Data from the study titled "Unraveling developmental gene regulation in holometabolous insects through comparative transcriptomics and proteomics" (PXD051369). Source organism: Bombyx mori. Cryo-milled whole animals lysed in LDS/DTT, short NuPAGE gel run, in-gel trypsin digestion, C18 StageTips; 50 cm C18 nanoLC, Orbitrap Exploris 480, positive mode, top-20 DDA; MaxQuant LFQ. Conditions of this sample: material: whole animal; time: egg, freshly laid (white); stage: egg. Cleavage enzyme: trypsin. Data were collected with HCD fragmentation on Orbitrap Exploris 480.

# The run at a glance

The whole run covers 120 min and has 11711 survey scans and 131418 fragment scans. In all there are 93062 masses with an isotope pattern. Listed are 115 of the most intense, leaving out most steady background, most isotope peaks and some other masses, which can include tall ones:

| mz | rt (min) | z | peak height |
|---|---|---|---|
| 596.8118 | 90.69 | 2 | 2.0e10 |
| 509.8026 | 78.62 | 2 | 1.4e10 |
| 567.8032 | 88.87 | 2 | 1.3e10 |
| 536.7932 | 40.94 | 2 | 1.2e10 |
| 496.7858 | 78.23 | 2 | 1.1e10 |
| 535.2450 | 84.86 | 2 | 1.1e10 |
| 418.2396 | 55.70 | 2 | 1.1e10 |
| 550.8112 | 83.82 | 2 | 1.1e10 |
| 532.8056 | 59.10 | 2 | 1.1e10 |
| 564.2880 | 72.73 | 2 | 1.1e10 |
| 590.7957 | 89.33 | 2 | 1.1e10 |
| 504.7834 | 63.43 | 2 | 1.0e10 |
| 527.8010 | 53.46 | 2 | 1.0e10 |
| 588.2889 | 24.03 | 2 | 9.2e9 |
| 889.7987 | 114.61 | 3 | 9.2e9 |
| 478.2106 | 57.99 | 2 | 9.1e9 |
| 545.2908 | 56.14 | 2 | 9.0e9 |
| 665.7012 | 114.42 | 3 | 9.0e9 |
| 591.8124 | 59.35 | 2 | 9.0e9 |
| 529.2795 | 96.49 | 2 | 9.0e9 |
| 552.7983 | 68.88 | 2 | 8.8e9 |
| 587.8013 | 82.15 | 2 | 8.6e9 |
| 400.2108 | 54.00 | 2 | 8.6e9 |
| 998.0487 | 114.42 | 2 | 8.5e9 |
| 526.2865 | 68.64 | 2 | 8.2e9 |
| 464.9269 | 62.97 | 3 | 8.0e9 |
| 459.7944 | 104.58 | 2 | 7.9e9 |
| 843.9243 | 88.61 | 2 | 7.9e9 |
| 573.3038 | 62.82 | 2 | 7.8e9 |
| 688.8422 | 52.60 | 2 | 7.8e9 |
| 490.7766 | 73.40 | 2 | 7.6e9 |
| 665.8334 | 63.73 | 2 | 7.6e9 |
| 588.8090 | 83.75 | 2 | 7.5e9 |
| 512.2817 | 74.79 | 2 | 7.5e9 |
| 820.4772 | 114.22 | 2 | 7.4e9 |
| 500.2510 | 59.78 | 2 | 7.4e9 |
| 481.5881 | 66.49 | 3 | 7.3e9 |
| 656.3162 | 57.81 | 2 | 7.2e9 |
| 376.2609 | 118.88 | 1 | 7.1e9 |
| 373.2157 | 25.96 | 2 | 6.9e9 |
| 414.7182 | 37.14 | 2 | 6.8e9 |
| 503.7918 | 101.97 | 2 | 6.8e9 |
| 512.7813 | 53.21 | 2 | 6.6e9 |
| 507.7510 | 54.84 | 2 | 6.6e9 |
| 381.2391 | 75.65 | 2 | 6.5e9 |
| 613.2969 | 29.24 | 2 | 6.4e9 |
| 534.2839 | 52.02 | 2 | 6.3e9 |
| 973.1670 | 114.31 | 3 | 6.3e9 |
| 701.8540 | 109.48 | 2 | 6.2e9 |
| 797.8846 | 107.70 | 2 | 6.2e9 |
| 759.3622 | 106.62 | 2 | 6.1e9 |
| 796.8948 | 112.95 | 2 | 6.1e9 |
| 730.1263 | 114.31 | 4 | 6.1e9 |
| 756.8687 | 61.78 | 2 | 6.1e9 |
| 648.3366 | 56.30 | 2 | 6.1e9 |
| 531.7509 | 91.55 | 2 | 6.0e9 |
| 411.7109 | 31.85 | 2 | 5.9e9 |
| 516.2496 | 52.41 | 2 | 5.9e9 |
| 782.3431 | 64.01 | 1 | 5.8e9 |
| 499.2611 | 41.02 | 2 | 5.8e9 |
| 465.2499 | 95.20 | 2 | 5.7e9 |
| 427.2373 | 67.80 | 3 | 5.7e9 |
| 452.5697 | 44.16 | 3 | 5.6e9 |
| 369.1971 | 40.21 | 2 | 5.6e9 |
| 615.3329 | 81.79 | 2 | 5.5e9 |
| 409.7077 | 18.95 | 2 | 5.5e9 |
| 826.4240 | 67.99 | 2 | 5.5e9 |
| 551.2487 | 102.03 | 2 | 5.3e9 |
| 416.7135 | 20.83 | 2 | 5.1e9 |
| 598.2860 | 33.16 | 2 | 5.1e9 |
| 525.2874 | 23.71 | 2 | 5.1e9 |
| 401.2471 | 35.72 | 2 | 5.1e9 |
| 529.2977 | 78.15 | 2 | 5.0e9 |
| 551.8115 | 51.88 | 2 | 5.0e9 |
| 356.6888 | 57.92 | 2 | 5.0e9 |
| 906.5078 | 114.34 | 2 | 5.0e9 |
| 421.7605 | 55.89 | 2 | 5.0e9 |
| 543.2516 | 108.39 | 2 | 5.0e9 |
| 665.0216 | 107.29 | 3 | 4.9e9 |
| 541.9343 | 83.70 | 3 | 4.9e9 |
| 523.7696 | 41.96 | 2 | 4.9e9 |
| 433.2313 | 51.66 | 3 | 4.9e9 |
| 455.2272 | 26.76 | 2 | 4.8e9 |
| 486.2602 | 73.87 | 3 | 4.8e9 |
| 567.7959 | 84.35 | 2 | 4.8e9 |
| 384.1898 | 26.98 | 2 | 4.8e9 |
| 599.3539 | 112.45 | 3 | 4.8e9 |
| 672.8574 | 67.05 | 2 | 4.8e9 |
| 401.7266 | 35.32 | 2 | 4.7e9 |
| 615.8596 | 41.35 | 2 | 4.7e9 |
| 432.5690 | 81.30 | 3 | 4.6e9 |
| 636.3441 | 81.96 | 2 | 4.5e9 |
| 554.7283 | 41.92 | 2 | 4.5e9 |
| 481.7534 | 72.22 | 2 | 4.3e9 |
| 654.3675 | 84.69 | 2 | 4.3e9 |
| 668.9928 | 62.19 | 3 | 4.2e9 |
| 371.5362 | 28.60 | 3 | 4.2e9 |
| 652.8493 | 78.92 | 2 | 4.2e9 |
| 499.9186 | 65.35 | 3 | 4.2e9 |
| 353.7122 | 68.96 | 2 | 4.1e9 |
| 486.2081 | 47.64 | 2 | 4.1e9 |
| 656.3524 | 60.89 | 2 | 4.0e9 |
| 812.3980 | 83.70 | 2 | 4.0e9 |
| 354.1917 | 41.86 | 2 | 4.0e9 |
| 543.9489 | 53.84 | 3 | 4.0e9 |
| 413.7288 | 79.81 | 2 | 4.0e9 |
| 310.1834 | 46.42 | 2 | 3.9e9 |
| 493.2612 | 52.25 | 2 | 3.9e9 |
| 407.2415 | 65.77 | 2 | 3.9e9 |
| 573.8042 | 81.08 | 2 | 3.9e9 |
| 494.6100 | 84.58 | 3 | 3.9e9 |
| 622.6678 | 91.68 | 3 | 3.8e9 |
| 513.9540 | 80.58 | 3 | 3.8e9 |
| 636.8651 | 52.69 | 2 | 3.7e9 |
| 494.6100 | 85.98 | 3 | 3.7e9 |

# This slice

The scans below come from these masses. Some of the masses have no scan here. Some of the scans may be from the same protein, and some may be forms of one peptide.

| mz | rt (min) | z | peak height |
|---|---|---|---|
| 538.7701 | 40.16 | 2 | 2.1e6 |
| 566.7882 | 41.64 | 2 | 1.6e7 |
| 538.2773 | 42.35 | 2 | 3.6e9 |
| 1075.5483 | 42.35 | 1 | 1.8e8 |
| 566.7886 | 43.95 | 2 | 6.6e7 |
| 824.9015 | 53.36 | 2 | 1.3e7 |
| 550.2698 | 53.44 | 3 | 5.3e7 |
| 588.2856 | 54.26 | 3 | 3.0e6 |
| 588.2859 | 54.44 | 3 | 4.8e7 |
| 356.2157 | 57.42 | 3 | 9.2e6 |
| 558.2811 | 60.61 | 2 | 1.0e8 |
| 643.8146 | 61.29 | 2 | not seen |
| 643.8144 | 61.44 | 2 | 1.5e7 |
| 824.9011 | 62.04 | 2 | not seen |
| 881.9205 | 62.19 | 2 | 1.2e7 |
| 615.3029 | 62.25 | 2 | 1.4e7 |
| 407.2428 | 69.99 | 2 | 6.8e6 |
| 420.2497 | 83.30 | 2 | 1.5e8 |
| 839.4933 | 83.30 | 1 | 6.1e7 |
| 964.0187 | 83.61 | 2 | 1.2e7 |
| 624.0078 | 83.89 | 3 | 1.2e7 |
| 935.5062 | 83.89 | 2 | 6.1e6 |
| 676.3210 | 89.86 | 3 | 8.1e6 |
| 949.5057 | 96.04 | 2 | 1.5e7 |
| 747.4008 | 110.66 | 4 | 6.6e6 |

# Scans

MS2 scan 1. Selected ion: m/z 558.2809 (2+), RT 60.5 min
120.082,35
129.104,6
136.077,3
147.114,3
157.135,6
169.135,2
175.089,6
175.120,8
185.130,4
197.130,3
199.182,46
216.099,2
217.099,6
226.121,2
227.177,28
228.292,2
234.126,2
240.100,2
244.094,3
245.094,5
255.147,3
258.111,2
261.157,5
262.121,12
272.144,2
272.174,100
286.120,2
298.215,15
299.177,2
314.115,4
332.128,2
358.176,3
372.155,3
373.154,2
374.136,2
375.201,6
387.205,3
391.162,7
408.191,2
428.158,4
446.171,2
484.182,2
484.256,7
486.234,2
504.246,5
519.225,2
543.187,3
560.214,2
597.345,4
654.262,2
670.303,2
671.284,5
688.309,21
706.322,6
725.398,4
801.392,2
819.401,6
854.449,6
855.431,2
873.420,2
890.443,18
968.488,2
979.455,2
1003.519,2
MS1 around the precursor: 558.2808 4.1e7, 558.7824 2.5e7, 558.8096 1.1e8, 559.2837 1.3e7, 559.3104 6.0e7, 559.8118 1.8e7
Suggested sequence: FNEQLPDPR, 99%
Protein: Vitellogenin (VG, Q27309)
Ions assigned:
175.12,y1 +R
272.17,y2 +P
387.21,y3 +D
484.26,y4 +P
597.35,y5 +L
299.18,y5^2
725.40,y6 +Q
854.45,y7 +E
968.49,y8 +N
262.12,b2 +FN
391.16,b3 +E
519.23,b4 +Q
255.15,y2-17
245.09,b2-17
373.15,b3-18
374.14,b3-17
234.13,a2
216.10,int. NE-28
240.10,int. EQ-18
244.09,int. NE
258.11,int. EQ
372.16,int. NEQ
120.08,imm(F)

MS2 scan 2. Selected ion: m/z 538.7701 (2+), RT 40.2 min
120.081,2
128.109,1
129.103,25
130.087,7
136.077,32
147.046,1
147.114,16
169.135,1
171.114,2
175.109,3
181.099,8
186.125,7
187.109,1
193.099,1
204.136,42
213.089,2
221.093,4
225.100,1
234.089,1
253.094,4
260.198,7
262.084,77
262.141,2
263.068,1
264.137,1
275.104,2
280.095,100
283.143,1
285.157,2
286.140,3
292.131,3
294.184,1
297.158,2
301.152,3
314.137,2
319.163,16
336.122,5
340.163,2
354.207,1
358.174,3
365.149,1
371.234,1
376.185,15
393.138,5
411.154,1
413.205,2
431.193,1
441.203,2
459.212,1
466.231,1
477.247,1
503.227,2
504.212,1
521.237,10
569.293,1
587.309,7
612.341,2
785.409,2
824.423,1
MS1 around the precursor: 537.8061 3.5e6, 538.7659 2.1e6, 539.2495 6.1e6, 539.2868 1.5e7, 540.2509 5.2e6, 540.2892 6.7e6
Suggested sequence: YQPTPN[Deamidated]IDK, 55%; none of these, 45%
Protein: Vitellogenin (VG, Q27309), if the peptide is right
Ions assigned:
147.11,y1 +K
262.14,y2 +D
587.31,y5 +PN[Deamidated]I
785.41,y7 +PT
292.13,b2 +YQ
129.10,y1-18
130.09,y1-17
569.29,y5-18
275.10,b2-17
264.14,a2
136.08,imm(Y)

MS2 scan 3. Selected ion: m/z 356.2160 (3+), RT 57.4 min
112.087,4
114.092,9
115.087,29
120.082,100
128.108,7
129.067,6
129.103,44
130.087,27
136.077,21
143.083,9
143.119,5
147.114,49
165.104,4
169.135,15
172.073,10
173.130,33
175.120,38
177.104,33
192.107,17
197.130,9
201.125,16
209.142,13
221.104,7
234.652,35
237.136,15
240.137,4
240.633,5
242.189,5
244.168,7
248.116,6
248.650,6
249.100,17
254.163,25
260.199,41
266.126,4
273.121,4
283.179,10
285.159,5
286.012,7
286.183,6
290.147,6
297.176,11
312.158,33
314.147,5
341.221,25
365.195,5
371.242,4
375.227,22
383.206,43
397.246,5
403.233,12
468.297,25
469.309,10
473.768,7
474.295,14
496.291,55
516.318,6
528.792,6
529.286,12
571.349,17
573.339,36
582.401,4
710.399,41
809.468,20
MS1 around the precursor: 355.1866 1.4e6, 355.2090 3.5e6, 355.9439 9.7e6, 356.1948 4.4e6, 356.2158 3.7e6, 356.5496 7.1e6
Suggested sequence: PRELPVDLK, 99%
Protein: Vitellogenin (VG, Q27309)
Ions assigned:
147.11,y1 +K
260.20,y2 +L
375.23,y3 +D
474.30,y4 +V
571.35,y5 +P
254.16,b2 +PR
383.21,b3 +E
192.11,b3^2
496.29,b4 +L
248.65,b4^2
297.18,b5^2 +P
129.10,y1-18
130.09,y1-17
242.19,y2-18
237.14,b2-17
365.20,b3-18
240.14,b4-17^2
468.30,a4
312.16,int. PVD
112.09,imm(R-17)

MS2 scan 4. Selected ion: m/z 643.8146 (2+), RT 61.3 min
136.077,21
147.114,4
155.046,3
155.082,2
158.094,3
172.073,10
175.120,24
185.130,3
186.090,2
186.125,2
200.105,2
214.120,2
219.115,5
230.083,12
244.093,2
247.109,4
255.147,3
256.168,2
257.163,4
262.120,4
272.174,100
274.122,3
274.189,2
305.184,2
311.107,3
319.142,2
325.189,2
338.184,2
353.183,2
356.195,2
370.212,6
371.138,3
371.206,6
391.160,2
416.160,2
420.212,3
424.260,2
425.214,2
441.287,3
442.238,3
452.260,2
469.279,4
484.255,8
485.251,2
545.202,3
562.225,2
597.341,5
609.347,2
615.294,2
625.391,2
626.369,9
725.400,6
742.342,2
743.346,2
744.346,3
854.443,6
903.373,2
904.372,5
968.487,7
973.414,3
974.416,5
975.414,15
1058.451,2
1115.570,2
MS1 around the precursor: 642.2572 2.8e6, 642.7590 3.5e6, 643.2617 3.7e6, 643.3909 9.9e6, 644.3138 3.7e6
Against scan 1, this peptide measures about 171.07 Da heavier. Recurring here: scan 1's y1, y2, y4, y5, y6, y7 and y8. Moved by the same mass: that scan's b3 to 562.23 (b5 here).
Suggested sequence: GNFNEQLPDPR, 99%
Protein: Vitellogenin (VG, Q27309)
Ions assigned:
175.12,y1 +R
272.17,y2 +P
484.26,y4 +PD
597.34,y5 +L
725.40,y6 +Q
854.44,y7 +E
968.49,y8 +N
172.07,b2 +GN
319.14,b3 +F
562.23,b5 +NE
158.09,y1-17
255.15,y2-17
155.05,b2-17
416.16,b4-17
545.20,b5-17
244.09,int. NE
262.12,int. NF

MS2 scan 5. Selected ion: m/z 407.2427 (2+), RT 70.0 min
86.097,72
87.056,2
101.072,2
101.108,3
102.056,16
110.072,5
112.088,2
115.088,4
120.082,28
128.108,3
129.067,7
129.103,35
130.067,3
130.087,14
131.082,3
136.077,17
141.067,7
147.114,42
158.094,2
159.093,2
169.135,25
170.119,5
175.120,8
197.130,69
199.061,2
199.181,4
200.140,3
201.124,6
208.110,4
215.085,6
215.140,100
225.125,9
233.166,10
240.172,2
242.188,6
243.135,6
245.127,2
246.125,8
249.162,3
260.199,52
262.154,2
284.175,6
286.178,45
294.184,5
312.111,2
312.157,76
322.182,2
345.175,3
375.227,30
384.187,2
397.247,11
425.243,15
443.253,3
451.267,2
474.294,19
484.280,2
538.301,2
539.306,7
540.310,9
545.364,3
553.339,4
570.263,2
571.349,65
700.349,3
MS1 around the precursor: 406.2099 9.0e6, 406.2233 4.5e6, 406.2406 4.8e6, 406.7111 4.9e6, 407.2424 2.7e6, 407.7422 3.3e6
Compared with scan 3, the neutral mass is about 253.16 Da lighter. Shared peaks include that scan's y1, y2, y3, y4 and y5. Moved by the same mass: scan 3's b4 to 243.14 (b2 here).
Suggested sequence: ELPVDLK, 90%
Protein: Vitellogenin (VG, Q27309)
Ions assigned:
147.11,y1 +K
260.20,y2 +L
375.23,y3 +D
474.29,y4 +V
571.35,y5 +P
286.18,y5^2
243.14,b2 +EL
129.10,y1-18
130.09,y1-17
242.19,y2-18
553.34,y5-18
225.13,b2-18
322.18,b3-18
102.06,a1
215.14,a2
169.14,int. PV-28
197.13,int. PV
312.16,int. PVD
425.24,int. LPVD
86.10,imm(L/I)
101.11,imm(K)

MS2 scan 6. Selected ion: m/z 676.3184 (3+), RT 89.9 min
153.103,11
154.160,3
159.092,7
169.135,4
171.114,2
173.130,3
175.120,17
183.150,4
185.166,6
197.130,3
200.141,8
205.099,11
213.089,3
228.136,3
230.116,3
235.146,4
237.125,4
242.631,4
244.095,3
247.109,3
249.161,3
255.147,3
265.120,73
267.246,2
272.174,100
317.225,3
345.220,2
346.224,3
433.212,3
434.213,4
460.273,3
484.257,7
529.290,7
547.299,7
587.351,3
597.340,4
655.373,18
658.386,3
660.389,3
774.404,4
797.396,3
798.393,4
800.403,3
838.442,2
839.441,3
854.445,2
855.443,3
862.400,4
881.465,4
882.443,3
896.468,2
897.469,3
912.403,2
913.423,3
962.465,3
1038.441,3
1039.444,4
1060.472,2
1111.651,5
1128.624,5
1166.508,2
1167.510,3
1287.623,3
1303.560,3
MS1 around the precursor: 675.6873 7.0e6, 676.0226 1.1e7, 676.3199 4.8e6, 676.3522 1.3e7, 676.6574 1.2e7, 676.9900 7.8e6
Suggested sequence: LENPQHGNFNEQLPDPR with a sodium ion in place of a proton (+21.982 Da); the site is not settled, 40%; none of these, 60%
Protein: Vitellogenin (VG, Q27309), if the peptide is right
Ions assigned:
175.12,y1 +R
272.17,y2 +P
484.26,y4 +PD
242.63,y4^2
597.34,y5 +L
854.45,y7 +EQ
265.12,b2 +LE[Cation:Na]
912.40,b8
255.15,y2-17
247.11,b2-18
237.13,a2
213.09,int. PD
244.10,int. NE

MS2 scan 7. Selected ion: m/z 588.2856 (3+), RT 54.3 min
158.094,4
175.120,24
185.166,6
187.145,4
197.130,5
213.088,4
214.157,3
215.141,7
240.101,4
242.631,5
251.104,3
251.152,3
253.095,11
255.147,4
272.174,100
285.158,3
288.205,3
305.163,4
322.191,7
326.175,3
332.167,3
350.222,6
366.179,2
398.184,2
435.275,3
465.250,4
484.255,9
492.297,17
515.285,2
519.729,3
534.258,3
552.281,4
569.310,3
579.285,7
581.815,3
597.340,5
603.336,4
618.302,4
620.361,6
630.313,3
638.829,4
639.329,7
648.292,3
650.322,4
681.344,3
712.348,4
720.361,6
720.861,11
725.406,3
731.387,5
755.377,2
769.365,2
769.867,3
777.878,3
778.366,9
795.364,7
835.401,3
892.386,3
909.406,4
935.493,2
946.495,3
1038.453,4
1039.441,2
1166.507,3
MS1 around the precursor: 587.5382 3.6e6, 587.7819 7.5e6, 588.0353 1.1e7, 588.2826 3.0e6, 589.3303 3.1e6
Relative to scan 4, the neutral mass is about 476.22 Da heavier. Shared peaks include scan 4's y1, y2, y4, y5 and y6. Moved by the same mass: scan 4's b2 to 648.29 (b6 here), b3 to 795.36 (b7 here), b5 to 1038.45 (b9 here).
Suggested sequence: NPQHGNFNEQLPDPR, 99%
Protein: Vitellogenin (VG, Q27309)
Ions assigned:
175.12,y1 +R
272.17,y2 +P
484.26,y4 +PD
242.63,y4^2
597.34,y5 +L
725.41,y6 +Q
712.35,y12^2
648.29,b6
795.36,b7 +F
398.18,b7^2
909.41,b8 +N
1038.45,b9 +E
519.73,b9^2
1166.51,b10 +Q
158.09,y1-17
255.15,y2-17
892.39,b8-17
213.09,int. PD
326.18,int. LPD

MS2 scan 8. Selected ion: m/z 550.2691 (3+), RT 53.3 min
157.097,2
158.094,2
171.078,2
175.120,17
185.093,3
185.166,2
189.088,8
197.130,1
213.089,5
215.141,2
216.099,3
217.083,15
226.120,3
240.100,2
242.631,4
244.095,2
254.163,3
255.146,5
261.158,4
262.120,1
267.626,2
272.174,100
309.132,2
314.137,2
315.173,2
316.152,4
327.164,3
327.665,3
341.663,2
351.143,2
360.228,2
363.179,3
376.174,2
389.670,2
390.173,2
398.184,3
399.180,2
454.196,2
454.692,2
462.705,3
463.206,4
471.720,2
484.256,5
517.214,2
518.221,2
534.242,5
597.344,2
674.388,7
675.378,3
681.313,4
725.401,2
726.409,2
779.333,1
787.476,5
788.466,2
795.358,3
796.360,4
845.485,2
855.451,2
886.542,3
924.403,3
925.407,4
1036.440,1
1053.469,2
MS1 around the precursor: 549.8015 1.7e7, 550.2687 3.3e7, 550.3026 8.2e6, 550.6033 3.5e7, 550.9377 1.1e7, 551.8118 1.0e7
Compared with scan 7, this peptide measures about 114.05 Da lighter. The peaks in common include scan 7's y1, y2, y4, y4^2, y5 and y6. Shifted by that mass, divided by the ion's charge: scan 7's b6 to 534.24 (b5 here), b7 to 681.31 (b6 here), b8 to 795.36 (b7 here), b9 to 924.40 (b8 here), b9^2 to 462.71 (b8^2 here).
Suggested sequence: PQHGNFNEQLPDPR, 99%
Protein: Vitellogenin (VG, Q27309)
Ions assigned:
175.12,y1 +R
272.17,y2 +P
484.26,y4 +PD
242.63,y4^2
597.34,y5 +L
725.40,y6 +Q
226.12,b2 +PQ
363.18,b3 +H
534.24,b5 +GN
267.63,b5^2
681.31,b6 +F
795.36,b7 +N
398.18,b7^2
924.40,b8 +E
462.71,b8^2
158.09,y1-17
254.16,y2-18
255.15,y2-17
517.21,b5-17
389.67,b7-17^2
454.20,b8-17^2
518.22,b9-17^2
185.09,int. PD-28
213.09,int. PD
216.10,int. NE-28
244.10,int. NE
262.12,int. NF
309.13,int. HGN

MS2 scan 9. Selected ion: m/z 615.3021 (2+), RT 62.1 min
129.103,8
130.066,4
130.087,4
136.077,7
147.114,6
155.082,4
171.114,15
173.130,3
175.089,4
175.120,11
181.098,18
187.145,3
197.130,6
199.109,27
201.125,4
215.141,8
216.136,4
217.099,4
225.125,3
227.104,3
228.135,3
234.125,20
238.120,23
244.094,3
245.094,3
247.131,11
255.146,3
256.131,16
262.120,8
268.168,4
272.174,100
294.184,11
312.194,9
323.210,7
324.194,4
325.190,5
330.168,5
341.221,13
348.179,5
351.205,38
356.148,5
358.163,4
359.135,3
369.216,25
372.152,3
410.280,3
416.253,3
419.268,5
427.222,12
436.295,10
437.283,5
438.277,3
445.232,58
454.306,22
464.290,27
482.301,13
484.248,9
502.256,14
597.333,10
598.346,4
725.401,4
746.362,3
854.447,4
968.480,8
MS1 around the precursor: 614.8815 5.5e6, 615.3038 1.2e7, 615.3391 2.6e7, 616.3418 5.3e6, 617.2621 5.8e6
Compared with scan 4, this peptide measures about 57.03 Da lighter. The peaks in common include that scan's y1, y2, y4, y5, y6, y7 and y8. Shifted by that mass: that scan's b3 to 262.12 (b2 here).
Suggested sequence: NFNEQLPDPR, 99%
Protein: Vitellogenin (VG, Q27309)
Ions assigned:
175.12,y1 +R
272.17,y2 +P
484.25,y4 +PD
597.33,y5 +L
725.40,y6 +Q
854.45,y7 +E
968.48,y8 +N
262.12,b2 +NF
746.36,b6
255.15,y2-17
245.09,b2-17
359.14,b3-17
234.13,a2
372.15,int. NEQ

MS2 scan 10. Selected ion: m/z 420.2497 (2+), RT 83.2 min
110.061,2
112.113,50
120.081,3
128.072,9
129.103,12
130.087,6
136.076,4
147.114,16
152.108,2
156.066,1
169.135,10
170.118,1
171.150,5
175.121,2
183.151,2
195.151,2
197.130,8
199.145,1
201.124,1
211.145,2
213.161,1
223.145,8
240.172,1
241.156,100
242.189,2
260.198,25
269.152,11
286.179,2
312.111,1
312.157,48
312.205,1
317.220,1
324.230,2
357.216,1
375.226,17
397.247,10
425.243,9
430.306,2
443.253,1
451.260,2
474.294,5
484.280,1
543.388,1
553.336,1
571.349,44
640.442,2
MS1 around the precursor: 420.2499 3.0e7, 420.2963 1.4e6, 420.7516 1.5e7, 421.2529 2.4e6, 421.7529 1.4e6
Relative to scan 5, this peptide measures about 26.01 Da heavier. Recurring here: scan 5's y1, y2, y3, y4, y5 and y5^2. Shifted by that mass: scan 5's b2 to 269.15.
Suggested sequence: [Delta:H(2)C(2)]-ELPVDLK, 90%
Protein: Vitellogenin (VG, Q27309)
Ions assigned:
147.11,y1 +K
260.20,y2 +L
375.23,y3 +D
474.29,y4 +V
571.35,y5 +P
286.18,y5^2
156.07,b1 +[Delta:H(2)C(2)]-E
269.15,b2 +L
129.10,y1-18
130.09,y1-17
242.19,y2-18
357.22,y3-18
553.34,y5-18
128.07,a1
241.16,a2
169.14,int. PV-28
183.15,int. LP-28
197.13,int. PV
211.15,int. LP
312.16,int. PVD
425.24,int. LPVD

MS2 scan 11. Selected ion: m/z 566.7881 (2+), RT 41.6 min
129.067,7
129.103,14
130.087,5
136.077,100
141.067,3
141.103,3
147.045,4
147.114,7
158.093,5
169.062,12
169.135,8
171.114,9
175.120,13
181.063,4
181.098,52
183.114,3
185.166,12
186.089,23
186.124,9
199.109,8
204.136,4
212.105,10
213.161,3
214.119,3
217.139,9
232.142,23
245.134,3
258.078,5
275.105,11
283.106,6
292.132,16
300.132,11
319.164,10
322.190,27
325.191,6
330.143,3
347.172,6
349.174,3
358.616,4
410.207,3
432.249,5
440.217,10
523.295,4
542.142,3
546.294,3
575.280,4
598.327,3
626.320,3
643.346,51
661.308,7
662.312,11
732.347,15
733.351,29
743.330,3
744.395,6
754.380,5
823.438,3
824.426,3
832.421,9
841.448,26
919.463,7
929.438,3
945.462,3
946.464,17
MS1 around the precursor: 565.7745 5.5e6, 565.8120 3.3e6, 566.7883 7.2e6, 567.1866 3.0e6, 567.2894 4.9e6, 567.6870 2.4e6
Suggested sequence: YQPTPNID[Carbamidomethyl]K, 70%; none of these, 30%
Protein: Vitellogenin (VG, Q27309), if the peptide is right
Ions assigned:
147.11,y1 +K
319.16,y2 +D[Carbamidomethyl]
432.25,y3 +I
546.29,y4 +N
643.35,y5 +P
744.40,y6 +T
841.45,y7 +P
292.13,b2 +YQ
129.10,y1-18
130.09,y1-17
626.32,y5-17
823.44,y7-18
824.43,y7-17
275.11,b2-17
325.19,int. PNI
410.21,int. PTPN
523.30,int. PTPNI
136.08,imm(Y)

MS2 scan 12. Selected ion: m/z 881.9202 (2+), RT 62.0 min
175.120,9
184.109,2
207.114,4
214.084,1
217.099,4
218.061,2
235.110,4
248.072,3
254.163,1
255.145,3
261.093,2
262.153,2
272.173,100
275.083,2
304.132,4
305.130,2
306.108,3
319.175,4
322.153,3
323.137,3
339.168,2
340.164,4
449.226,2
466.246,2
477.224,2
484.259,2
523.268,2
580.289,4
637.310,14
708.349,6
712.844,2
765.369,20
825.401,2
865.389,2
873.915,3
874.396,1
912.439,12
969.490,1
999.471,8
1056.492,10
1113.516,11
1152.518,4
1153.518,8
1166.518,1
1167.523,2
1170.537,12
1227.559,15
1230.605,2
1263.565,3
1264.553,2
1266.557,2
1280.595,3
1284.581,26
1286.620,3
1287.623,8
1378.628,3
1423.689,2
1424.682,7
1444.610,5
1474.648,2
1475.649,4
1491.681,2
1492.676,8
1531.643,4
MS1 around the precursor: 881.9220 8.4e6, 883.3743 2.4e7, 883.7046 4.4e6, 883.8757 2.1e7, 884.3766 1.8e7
Same neutral mass as scan 7, in a different charge state, but 8 min later. The peaks in common include scan 7's b10, y1, y2 and y4.
Suggested sequence: NPQHGNFNEQLPDPR, 80%; none of these, 20%
Protein: Vitellogenin (VG, Q27309), if the peptide is right
Ions assigned:
175.12,y1 +R
272.17,y2 +P
484.26,y4 +PD
1286.62,y11
1423.69,y12 +H
340.16,b3 +NPQ
477.22,b4 +H
1166.52,b10
1491.68,b13 +LPD
254.16,y2-18
255.15,y2-17
466.25,y4-18
322.15,b3-18
323.14,b3-17
1474.65,b13-17
184.11,a2
449.23,a4

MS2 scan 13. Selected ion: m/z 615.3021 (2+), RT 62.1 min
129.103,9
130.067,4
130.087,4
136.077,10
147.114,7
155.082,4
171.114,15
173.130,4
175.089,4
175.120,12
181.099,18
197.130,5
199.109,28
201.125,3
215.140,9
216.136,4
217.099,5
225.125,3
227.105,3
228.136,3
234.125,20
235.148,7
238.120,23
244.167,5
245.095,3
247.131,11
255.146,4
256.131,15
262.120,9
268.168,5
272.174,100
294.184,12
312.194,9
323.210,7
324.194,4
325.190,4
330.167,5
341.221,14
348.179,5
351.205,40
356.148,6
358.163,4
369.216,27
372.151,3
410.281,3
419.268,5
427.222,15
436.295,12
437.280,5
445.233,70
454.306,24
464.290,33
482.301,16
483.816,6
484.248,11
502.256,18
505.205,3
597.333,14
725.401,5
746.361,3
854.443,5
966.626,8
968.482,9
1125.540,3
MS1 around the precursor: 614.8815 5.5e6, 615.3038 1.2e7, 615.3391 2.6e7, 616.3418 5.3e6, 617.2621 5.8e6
The same precursor as scan 9 and at about the same time. Recurring here: that scan's b6, y1, y2, y4, y5, y6, y7 and y8.
Suggested sequence: NFNEQLPDPR, 99%
Protein: Vitellogenin (VG, Q27309)
Ions assigned:
175.12,y1 +R
272.17,y2 +P
484.25,y4 +PD
597.33,y5 +L
725.40,y6 +Q
854.44,y7 +E
968.48,y8 +N
262.12,b2 +NF
505.21,b4 +NE
746.36,b6 +QL
255.15,y2-17
245.10,b2-17
234.13,a2
372.15,int. NEQ

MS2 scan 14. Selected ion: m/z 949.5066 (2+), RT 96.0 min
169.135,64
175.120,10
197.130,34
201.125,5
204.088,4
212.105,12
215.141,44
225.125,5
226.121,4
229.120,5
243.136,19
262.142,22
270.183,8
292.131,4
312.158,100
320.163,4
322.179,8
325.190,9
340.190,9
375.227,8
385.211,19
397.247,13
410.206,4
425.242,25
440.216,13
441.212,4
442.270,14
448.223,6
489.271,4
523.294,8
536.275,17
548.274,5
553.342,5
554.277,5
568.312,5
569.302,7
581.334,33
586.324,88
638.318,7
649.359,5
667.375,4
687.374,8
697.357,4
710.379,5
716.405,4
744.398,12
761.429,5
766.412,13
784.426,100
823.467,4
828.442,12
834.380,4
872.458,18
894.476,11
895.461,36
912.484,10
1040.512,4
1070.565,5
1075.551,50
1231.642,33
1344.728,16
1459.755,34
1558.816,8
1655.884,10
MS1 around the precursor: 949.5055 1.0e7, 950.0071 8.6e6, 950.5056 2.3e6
Against scan 5, this peptide measures about 1084.53 Da heavier. The peaks in common include that scan's b2. Moved by the same mass: that scan's y1 to 1231.64 (y10 here), y2 to 1344.73 (y11 here), y3 to 1459.76 (y12 here), y4 to 1558.82 (y13 here), y5 to 1655.88 (y14 here).
Suggested sequence: ELPVDLK[Formyl]YQPTPNIDK, 90%
Protein: Vitellogenin (VG, Q27309)
Ions assigned:
262.14,y2 +DK
375.23,y3 +I
489.27,y4 +N
586.32,y5 +P
687.37,y6 +T
784.43,y7 +P
912.48,y8 +Q
1075.55,y9 +Y
1231.64,y10 +K[Formyl]
1344.73,y11 +L
1459.76,y12 +D
1558.82,y13 +V
1655.88,y14 +P
828.44,y14^2
243.14,b2 +EL
340.19,b3 +P
667.38,b6 +VDL
823.47,b7 +K[Formyl]
568.31,y5-18
569.30,y5-17
766.41,y7-18
894.48,y8-18
895.46,y8-17
225.13,b2-18
322.18,b3-18
536.28,b5-18
649.36,b6-18
215.14,a2
169.14,int. PV-28
197.13,int. PV
201.13,int. DL-28
212.11,int. PN
226.12,int. QP
229.12,int. DL
270.18,int. LK[Formyl]
292.13,int. YQ
312.16,int. PVD
320.16,int. K[Formyl]Y
325.19,int. PNI
385.21,int. DLK[Formyl]
410.21,int. PTPN
425.24,int. LPVD
440.22,int. PNID
448.22,int. K[Formyl]YQ
523.29,int. PTPNI
548.27,int. DLK[Formyl]Y
581.33,int. PVDLK[Formyl]
638.32,int. PTPNID
744.40,int. PVDLK[Formyl]Y

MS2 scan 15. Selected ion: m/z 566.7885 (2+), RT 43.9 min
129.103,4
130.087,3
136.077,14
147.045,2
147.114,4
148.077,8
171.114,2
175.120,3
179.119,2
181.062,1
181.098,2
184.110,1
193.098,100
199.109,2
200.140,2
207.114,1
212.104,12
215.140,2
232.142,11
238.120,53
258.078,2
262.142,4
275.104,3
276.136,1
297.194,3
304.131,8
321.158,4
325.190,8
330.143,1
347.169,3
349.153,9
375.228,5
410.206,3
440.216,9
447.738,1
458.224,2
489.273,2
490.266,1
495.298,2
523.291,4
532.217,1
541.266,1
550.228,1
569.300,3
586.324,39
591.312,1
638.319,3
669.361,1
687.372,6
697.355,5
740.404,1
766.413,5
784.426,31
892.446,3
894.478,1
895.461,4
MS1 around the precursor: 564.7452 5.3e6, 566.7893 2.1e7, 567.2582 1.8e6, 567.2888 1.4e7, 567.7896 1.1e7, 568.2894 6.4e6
Compared with scan 14, this peptide measures about 765.44 Da lighter. Shared peaks include that scan's y2, y3, y4, y5, y6 and y7.
Suggested sequence: [Carbamidomethyl]-YQPTPNIDK, 75%; none of these, 25%
Protein: Vitellogenin (VG, Q27309), if the peptide is right
Ions assigned:
147.11,y1 +K
262.14,y2 +D
375.23,y3 +I
489.27,y4 +N
586.32,y5 +P
687.37,y6 +T
784.43,y7 +P
349.15,b2 +[Carbamidomethyl]-YQ
129.10,y1-18
130.09,y1-17
569.30,y5-17
669.36,y6-18
766.41,y7-18
894.48,y8-18
895.46,y8-17
447.74,y8-18^2
193.10,a1
321.16,a2
171.11,int. PT-28
181.10,int. PT-18
184.11,int. PN-28
199.11,int. PT
212.10,int. PN
325.19,int. PNI
410.21,int. PTPN
440.22,int. PNID
523.29,int. PTPNI
638.32,int. PTPNID
136.08,imm(Y)

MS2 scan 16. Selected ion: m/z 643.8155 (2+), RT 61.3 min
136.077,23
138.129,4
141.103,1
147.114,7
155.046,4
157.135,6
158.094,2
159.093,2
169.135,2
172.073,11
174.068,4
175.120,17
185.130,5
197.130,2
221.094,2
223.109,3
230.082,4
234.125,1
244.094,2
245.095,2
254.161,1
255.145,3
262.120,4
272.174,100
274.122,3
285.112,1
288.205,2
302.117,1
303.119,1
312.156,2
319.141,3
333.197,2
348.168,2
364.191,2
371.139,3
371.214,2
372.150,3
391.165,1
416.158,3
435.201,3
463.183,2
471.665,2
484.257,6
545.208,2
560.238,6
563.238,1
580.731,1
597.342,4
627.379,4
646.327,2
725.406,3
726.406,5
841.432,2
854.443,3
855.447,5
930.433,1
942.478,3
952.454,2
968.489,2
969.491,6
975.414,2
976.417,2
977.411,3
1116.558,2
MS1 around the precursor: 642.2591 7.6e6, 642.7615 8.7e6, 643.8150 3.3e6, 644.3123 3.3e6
The same precursor as scan 4 and at about the same time. Shared peaks include that scan's b3, y1, y2, y4, y5, y6, y7 and y8.
Suggested sequence: GNFNEQLPDPR, 99%
Protein: Vitellogenin (VG, Q27309)
Ions assigned:
175.12,y1 +R
272.17,y2 +P
484.26,y4 +PD
597.34,y5 +L
725.41,y6 +Q
854.44,y7 +E
968.49,y8 +N
172.07,b2 +GN
319.14,b3 +F
158.09,y1-17
254.16,y2-18
255.15,y2-17
155.05,b2-17
302.12,b3-17
416.16,b4-17
545.21,b5-17
234.13,int. NF-28
244.09,int. NE
262.12,int. NF
391.17,int. FNE

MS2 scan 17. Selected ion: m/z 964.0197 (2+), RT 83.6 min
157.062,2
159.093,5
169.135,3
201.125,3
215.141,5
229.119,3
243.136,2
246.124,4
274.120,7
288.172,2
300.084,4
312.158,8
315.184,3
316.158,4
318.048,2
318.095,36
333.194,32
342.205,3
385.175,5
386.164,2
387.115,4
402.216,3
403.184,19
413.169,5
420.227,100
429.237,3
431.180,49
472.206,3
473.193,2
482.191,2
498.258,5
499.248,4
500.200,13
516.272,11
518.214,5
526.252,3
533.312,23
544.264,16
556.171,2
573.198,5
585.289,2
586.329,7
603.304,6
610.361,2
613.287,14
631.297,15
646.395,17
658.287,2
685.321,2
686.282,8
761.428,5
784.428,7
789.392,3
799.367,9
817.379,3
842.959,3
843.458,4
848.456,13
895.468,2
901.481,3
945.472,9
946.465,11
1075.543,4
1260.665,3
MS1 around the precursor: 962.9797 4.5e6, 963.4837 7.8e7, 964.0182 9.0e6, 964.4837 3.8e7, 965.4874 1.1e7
Suggested sequence: ELPVDLK[Carbamidomethyl]YQPTPNIDK, 35%; none of these, 65%
Protein: Vitellogenin (VG, Q27309), if the peptide is right
Ions assigned:
586.33,y5
784.43,y7 +PT
1075.54,y9 +YQ
1260.67,y10 +K[Carbamidomethyl]
842.96,y14^2
243.14,b2 +EL
895.47,y8-17
215.14,a2
843.46,y14^2 M+1

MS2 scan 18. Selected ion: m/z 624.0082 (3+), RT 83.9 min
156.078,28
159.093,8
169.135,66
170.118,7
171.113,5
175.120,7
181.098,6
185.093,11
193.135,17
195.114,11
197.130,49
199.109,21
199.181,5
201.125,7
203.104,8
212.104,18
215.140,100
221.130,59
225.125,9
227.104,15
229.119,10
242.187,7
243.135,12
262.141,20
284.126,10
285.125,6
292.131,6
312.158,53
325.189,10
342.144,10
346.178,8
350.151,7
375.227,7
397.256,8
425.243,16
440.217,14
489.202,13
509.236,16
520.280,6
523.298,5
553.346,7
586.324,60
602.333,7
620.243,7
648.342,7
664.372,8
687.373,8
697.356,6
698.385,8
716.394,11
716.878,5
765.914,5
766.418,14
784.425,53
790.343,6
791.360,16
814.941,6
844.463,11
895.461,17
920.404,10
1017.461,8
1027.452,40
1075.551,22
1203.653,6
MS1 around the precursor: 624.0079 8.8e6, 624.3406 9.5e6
Relative to scan 14, the neutral mass is about 28.00 Da lighter. Shared peaks include that scan's b2, y2, y3, y5, y6, y7 and y9. Shifted by that mass: scan 14's y10 to 1203.65.
Suggested sequence: ELPVDLKYQPTPNIDK, 99%
Protein: Vitellogenin (VG, Q27309)
Ions assigned:
262.14,y2 +DK
375.23,y3 +I
586.32,y5 +PN
687.37,y6 +T
784.43,y7 +P
1075.55,y9 +YQ
1203.65,y10 +K
602.33,y10^2
765.91,y13^2 +VDL
243.14,b2 +EL
766.42,y7-18
895.46,y8-17
225.13,b2-18
215.14,a2
312.16,int. PVD
325.19,int. PNI
425.24,int. LPVD
440.22,int. PNID
520.28,int. DLKY

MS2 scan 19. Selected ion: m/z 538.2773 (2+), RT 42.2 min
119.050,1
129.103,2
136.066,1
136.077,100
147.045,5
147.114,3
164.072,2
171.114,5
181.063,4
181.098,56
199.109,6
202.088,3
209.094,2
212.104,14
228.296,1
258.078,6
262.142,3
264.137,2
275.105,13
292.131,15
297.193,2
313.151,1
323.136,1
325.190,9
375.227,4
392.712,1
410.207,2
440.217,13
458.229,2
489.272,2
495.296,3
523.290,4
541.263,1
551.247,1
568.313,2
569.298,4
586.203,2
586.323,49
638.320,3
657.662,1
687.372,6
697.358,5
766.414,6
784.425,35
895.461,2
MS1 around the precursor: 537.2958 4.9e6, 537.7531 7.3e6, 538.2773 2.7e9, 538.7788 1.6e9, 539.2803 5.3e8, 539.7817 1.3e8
Against scan 18, this peptide measures about 794.46 Da lighter. Shared peaks include that scan's y2, y3, y5, y6 and y7.
Suggested sequence: YQPTPNIDK, 99%
Protein: Vitellogenin (VG, Q27309)
Ions assigned:
147.11,y1 +K
262.14,y2 +D
375.23,y3 +I
489.27,y4 +N
586.32,y5 +P
687.37,y6 +T
784.43,y7 +P
392.71,y7^2
292.13,b2 +YQ
129.10,y1-18
568.31,y5-18
569.30,y5-17
766.41,y7-18
895.46,y8-17
275.11,b2-17
264.14,a2
171.11,int. PT-28
181.10,int. PT-18
199.11,int. PT
212.10,int. PN
313.15,int. TPN
325.19,int. PNI
410.21,int. PTPN
440.22,int. PNID
523.29,int. PTPNI
638.32,int. PTPNID
136.08,imm(Y)

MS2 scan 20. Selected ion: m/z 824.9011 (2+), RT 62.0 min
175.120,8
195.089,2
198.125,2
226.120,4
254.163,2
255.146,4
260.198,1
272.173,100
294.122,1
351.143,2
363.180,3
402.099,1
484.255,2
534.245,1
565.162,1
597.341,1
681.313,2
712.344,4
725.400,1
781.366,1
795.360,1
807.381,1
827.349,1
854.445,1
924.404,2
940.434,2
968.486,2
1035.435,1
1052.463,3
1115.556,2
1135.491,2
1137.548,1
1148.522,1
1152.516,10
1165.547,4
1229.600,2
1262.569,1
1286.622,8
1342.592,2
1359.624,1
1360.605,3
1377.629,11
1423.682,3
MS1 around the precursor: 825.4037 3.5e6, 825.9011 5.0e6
The same neutral mass as scan 8, in a different charge state, but 9 min later. Shared peaks include scan 8's b6, b7, b8, y1, y2, y4, y5 and y6.
Suggested sequence: PQHGNFNEQLPDPR, 99%
Protein: Vitellogenin (VG, Q27309)
Ions assigned:
175.12,y1 +R
272.17,y2 +P
484.26,y4 +PD
597.34,y5 +L
725.40,y6 +Q
854.45,y7 +E
968.49,y8 +N
1115.56,y9 +F
1229.60,y10 +N
1286.62,y11 +G
1423.68,y12 +H
712.34,y12^2
226.12,b2 +PQ
363.18,b3 +H
534.25,b5 +GN
681.31,b6 +F
795.36,b7 +N
924.40,b8 +E
1052.46,b9 +Q
1165.55,b10 +L
1377.63,b12 +PD
254.16,y2-18
255.15,y2-17
1035.44,b9-17
1148.52,b10-17
1359.62,b12-18
1360.61,b12-17
198.13,a2
1137.55,a10
195.09,int. HG

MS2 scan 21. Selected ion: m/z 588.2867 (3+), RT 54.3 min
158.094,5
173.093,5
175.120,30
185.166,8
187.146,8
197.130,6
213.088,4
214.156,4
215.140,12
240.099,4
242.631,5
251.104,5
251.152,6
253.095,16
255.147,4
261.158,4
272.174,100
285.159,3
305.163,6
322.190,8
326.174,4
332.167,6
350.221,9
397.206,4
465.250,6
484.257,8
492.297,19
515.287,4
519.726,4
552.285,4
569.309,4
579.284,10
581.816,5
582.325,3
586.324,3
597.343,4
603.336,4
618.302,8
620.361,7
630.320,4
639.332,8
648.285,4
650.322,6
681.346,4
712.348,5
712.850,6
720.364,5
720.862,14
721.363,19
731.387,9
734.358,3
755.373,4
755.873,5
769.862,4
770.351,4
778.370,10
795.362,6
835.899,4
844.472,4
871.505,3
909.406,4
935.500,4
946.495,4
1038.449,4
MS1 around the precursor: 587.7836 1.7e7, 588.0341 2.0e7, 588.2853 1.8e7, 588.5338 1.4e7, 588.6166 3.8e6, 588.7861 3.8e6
The same precursor as scan 7 and at about the same time. Shared peaks include that scan's b9, b9^2, y1, y2, y4, y4^2, y5 and y12^2.
Suggested sequence: NPQHGNFNEQLPDPR, 90%
Protein: Vitellogenin (VG, Q27309)
Ions assigned:
175.12,y1 +R
272.17,y2 +P
484.26,y4 +PD
242.63,y4^2
597.34,y5 +L
712.35,y12^2
648.29,b6
795.36,b7 +F
909.41,b8 +N
1038.45,b9 +E
519.73,b9^2
158.09,y1-17
255.15,y2-17
326.17,int. LPD
712.85,y12^2 M+1

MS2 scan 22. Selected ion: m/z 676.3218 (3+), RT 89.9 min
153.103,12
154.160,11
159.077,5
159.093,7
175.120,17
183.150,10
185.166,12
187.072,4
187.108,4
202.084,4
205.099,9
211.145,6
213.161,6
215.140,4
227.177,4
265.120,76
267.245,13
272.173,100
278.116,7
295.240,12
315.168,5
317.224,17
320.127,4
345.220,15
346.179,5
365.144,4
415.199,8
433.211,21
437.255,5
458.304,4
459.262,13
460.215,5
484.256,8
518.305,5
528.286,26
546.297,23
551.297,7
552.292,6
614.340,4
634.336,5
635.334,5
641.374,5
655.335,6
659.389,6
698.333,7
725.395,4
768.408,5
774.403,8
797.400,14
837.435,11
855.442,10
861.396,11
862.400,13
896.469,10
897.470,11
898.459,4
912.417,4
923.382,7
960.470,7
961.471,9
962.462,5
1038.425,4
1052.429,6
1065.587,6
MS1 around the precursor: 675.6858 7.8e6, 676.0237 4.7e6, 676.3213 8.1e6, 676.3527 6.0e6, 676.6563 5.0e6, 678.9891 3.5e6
Suggested sequence: LENPQHGNFNEQLPDPR with a sodium ion in place of a proton (+21.982 Da) (unlocalised), 30%; none of these, 70%
Protein: Vitellogenin (VG, Q27309), if the peptide is right
Ions assigned:
175.12,y1 +R
272.17,y2 +P
484.26,y4 +PD
725.40,y6 +QL
265.12,b2 +LE[Cation:Na]

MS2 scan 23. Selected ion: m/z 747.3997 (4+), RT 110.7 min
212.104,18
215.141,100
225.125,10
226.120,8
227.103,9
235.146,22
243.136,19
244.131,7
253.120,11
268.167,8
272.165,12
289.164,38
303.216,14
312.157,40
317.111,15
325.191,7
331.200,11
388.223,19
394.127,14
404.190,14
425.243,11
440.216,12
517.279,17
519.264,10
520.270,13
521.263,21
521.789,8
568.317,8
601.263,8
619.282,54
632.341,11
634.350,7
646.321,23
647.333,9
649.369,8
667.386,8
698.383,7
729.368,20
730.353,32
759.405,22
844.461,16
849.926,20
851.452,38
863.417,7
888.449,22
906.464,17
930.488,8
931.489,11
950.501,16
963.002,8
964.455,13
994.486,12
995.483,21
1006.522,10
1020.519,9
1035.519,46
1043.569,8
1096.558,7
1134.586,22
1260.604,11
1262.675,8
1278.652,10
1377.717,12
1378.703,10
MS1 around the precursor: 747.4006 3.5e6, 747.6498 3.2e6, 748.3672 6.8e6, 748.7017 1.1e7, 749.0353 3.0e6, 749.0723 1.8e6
Suggested sequence: ELPVDLKYQPTPNIDKVFEIEIDGGR picked at isotope +1, 95%
Protein: Vitellogenin (VG, Q27309)
Ions assigned:
289.16,y3 +GGR
404.19,y4 +D
517.28,y5 +I
646.32,y6 +E
759.41,y7 +I
888.45,y8 +E
1035.52,y9 +F
1134.59,y10 +V
1262.68,y11 +K
1377.72,y12 +D
851.45,y15^2 +PNI
950.50,y17^2 +PT
243.14,b2 +EL
225.13,b2-18
215.14,a2
312.16,int. PVD
325.19,int. PNI
425.24,int. LPVD
440.22,int. PNID
568.32,int. PNIDK
667.39,int. PNIDKV

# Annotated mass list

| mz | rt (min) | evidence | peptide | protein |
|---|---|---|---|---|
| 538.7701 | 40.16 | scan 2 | YQPTPN[Deamidated]IDK (uncertain) | VG, if the peptide is right |
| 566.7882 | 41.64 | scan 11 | YQPTPNID[Carbamidomethyl]K (uncertain) | VG, if the peptide is right |
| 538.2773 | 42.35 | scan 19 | YQPTPNIDK | VG |
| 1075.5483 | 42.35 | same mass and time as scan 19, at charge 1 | YQPTPNIDK | VG |
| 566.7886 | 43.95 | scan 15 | [Carbamidomethyl]-YQPTPNIDK (uncertain) | VG, if the peptide is right |
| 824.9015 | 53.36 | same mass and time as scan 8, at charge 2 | PQHGNFNEQLPDPR | VG |
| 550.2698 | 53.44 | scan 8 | PQHGNFNEQLPDPR | VG |
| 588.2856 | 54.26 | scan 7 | NPQHGNFNEQLPDPR | VG |
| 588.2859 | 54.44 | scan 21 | NPQHGNFNEQLPDPR | VG |
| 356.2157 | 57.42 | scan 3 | PRELPVDLK | VG |
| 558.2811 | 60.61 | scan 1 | FNEQLPDPR | VG |
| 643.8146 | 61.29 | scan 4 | GNFNEQLPDPR | VG |
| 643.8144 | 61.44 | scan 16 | GNFNEQLPDPR | VG |
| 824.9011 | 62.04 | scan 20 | PQHGNFNEQLPDPR | VG |
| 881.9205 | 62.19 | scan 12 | NPQHGNFNEQLPDPR (uncertain) | VG, if the peptide is right |
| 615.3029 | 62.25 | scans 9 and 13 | NFNEQLPDPR | VG |
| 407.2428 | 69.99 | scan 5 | ELPVDLK | VG |
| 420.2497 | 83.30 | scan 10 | [Delta:H(2)C(2)]-ELPVDLK | VG |
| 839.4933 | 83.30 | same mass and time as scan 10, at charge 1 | [Delta:H(2)C(2)]-ELPVDLK | VG |
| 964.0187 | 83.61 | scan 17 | ELPVDLK[Carbamidomethyl]YQPTPNIDK (only a guess) | VG, if the peptide is right |
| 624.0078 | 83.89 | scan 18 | ELPVDLKYQPTPNIDK | VG |
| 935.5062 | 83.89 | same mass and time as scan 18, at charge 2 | ELPVDLKYQPTPNIDK | VG |
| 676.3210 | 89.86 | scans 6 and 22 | LENPQHGNFNEQLPDPR + a sodium ion in place of a proton (+21.982 Da) (site open) (only a guess) | VG, if the peptide is right |
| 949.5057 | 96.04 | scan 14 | ELPVDLK[Formyl]YQPTPNIDK | VG |
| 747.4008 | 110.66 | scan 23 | ELPVDLKYQPTPNIDKVFEIEIDGGR picked at isotope +1 | VG |

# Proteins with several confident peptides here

- Scans 1, 3, 4, 5, 7, 8, 9, 10, 13, 14, 16, 18, 19, 20, 21 and 23: 10 peptides of Vitellogenin (VG, Q27309). These scans cover residues 82-122 of its 1782 residues. Scans 2, 6, 11, 12, 15, 17 and 22 may belong here too.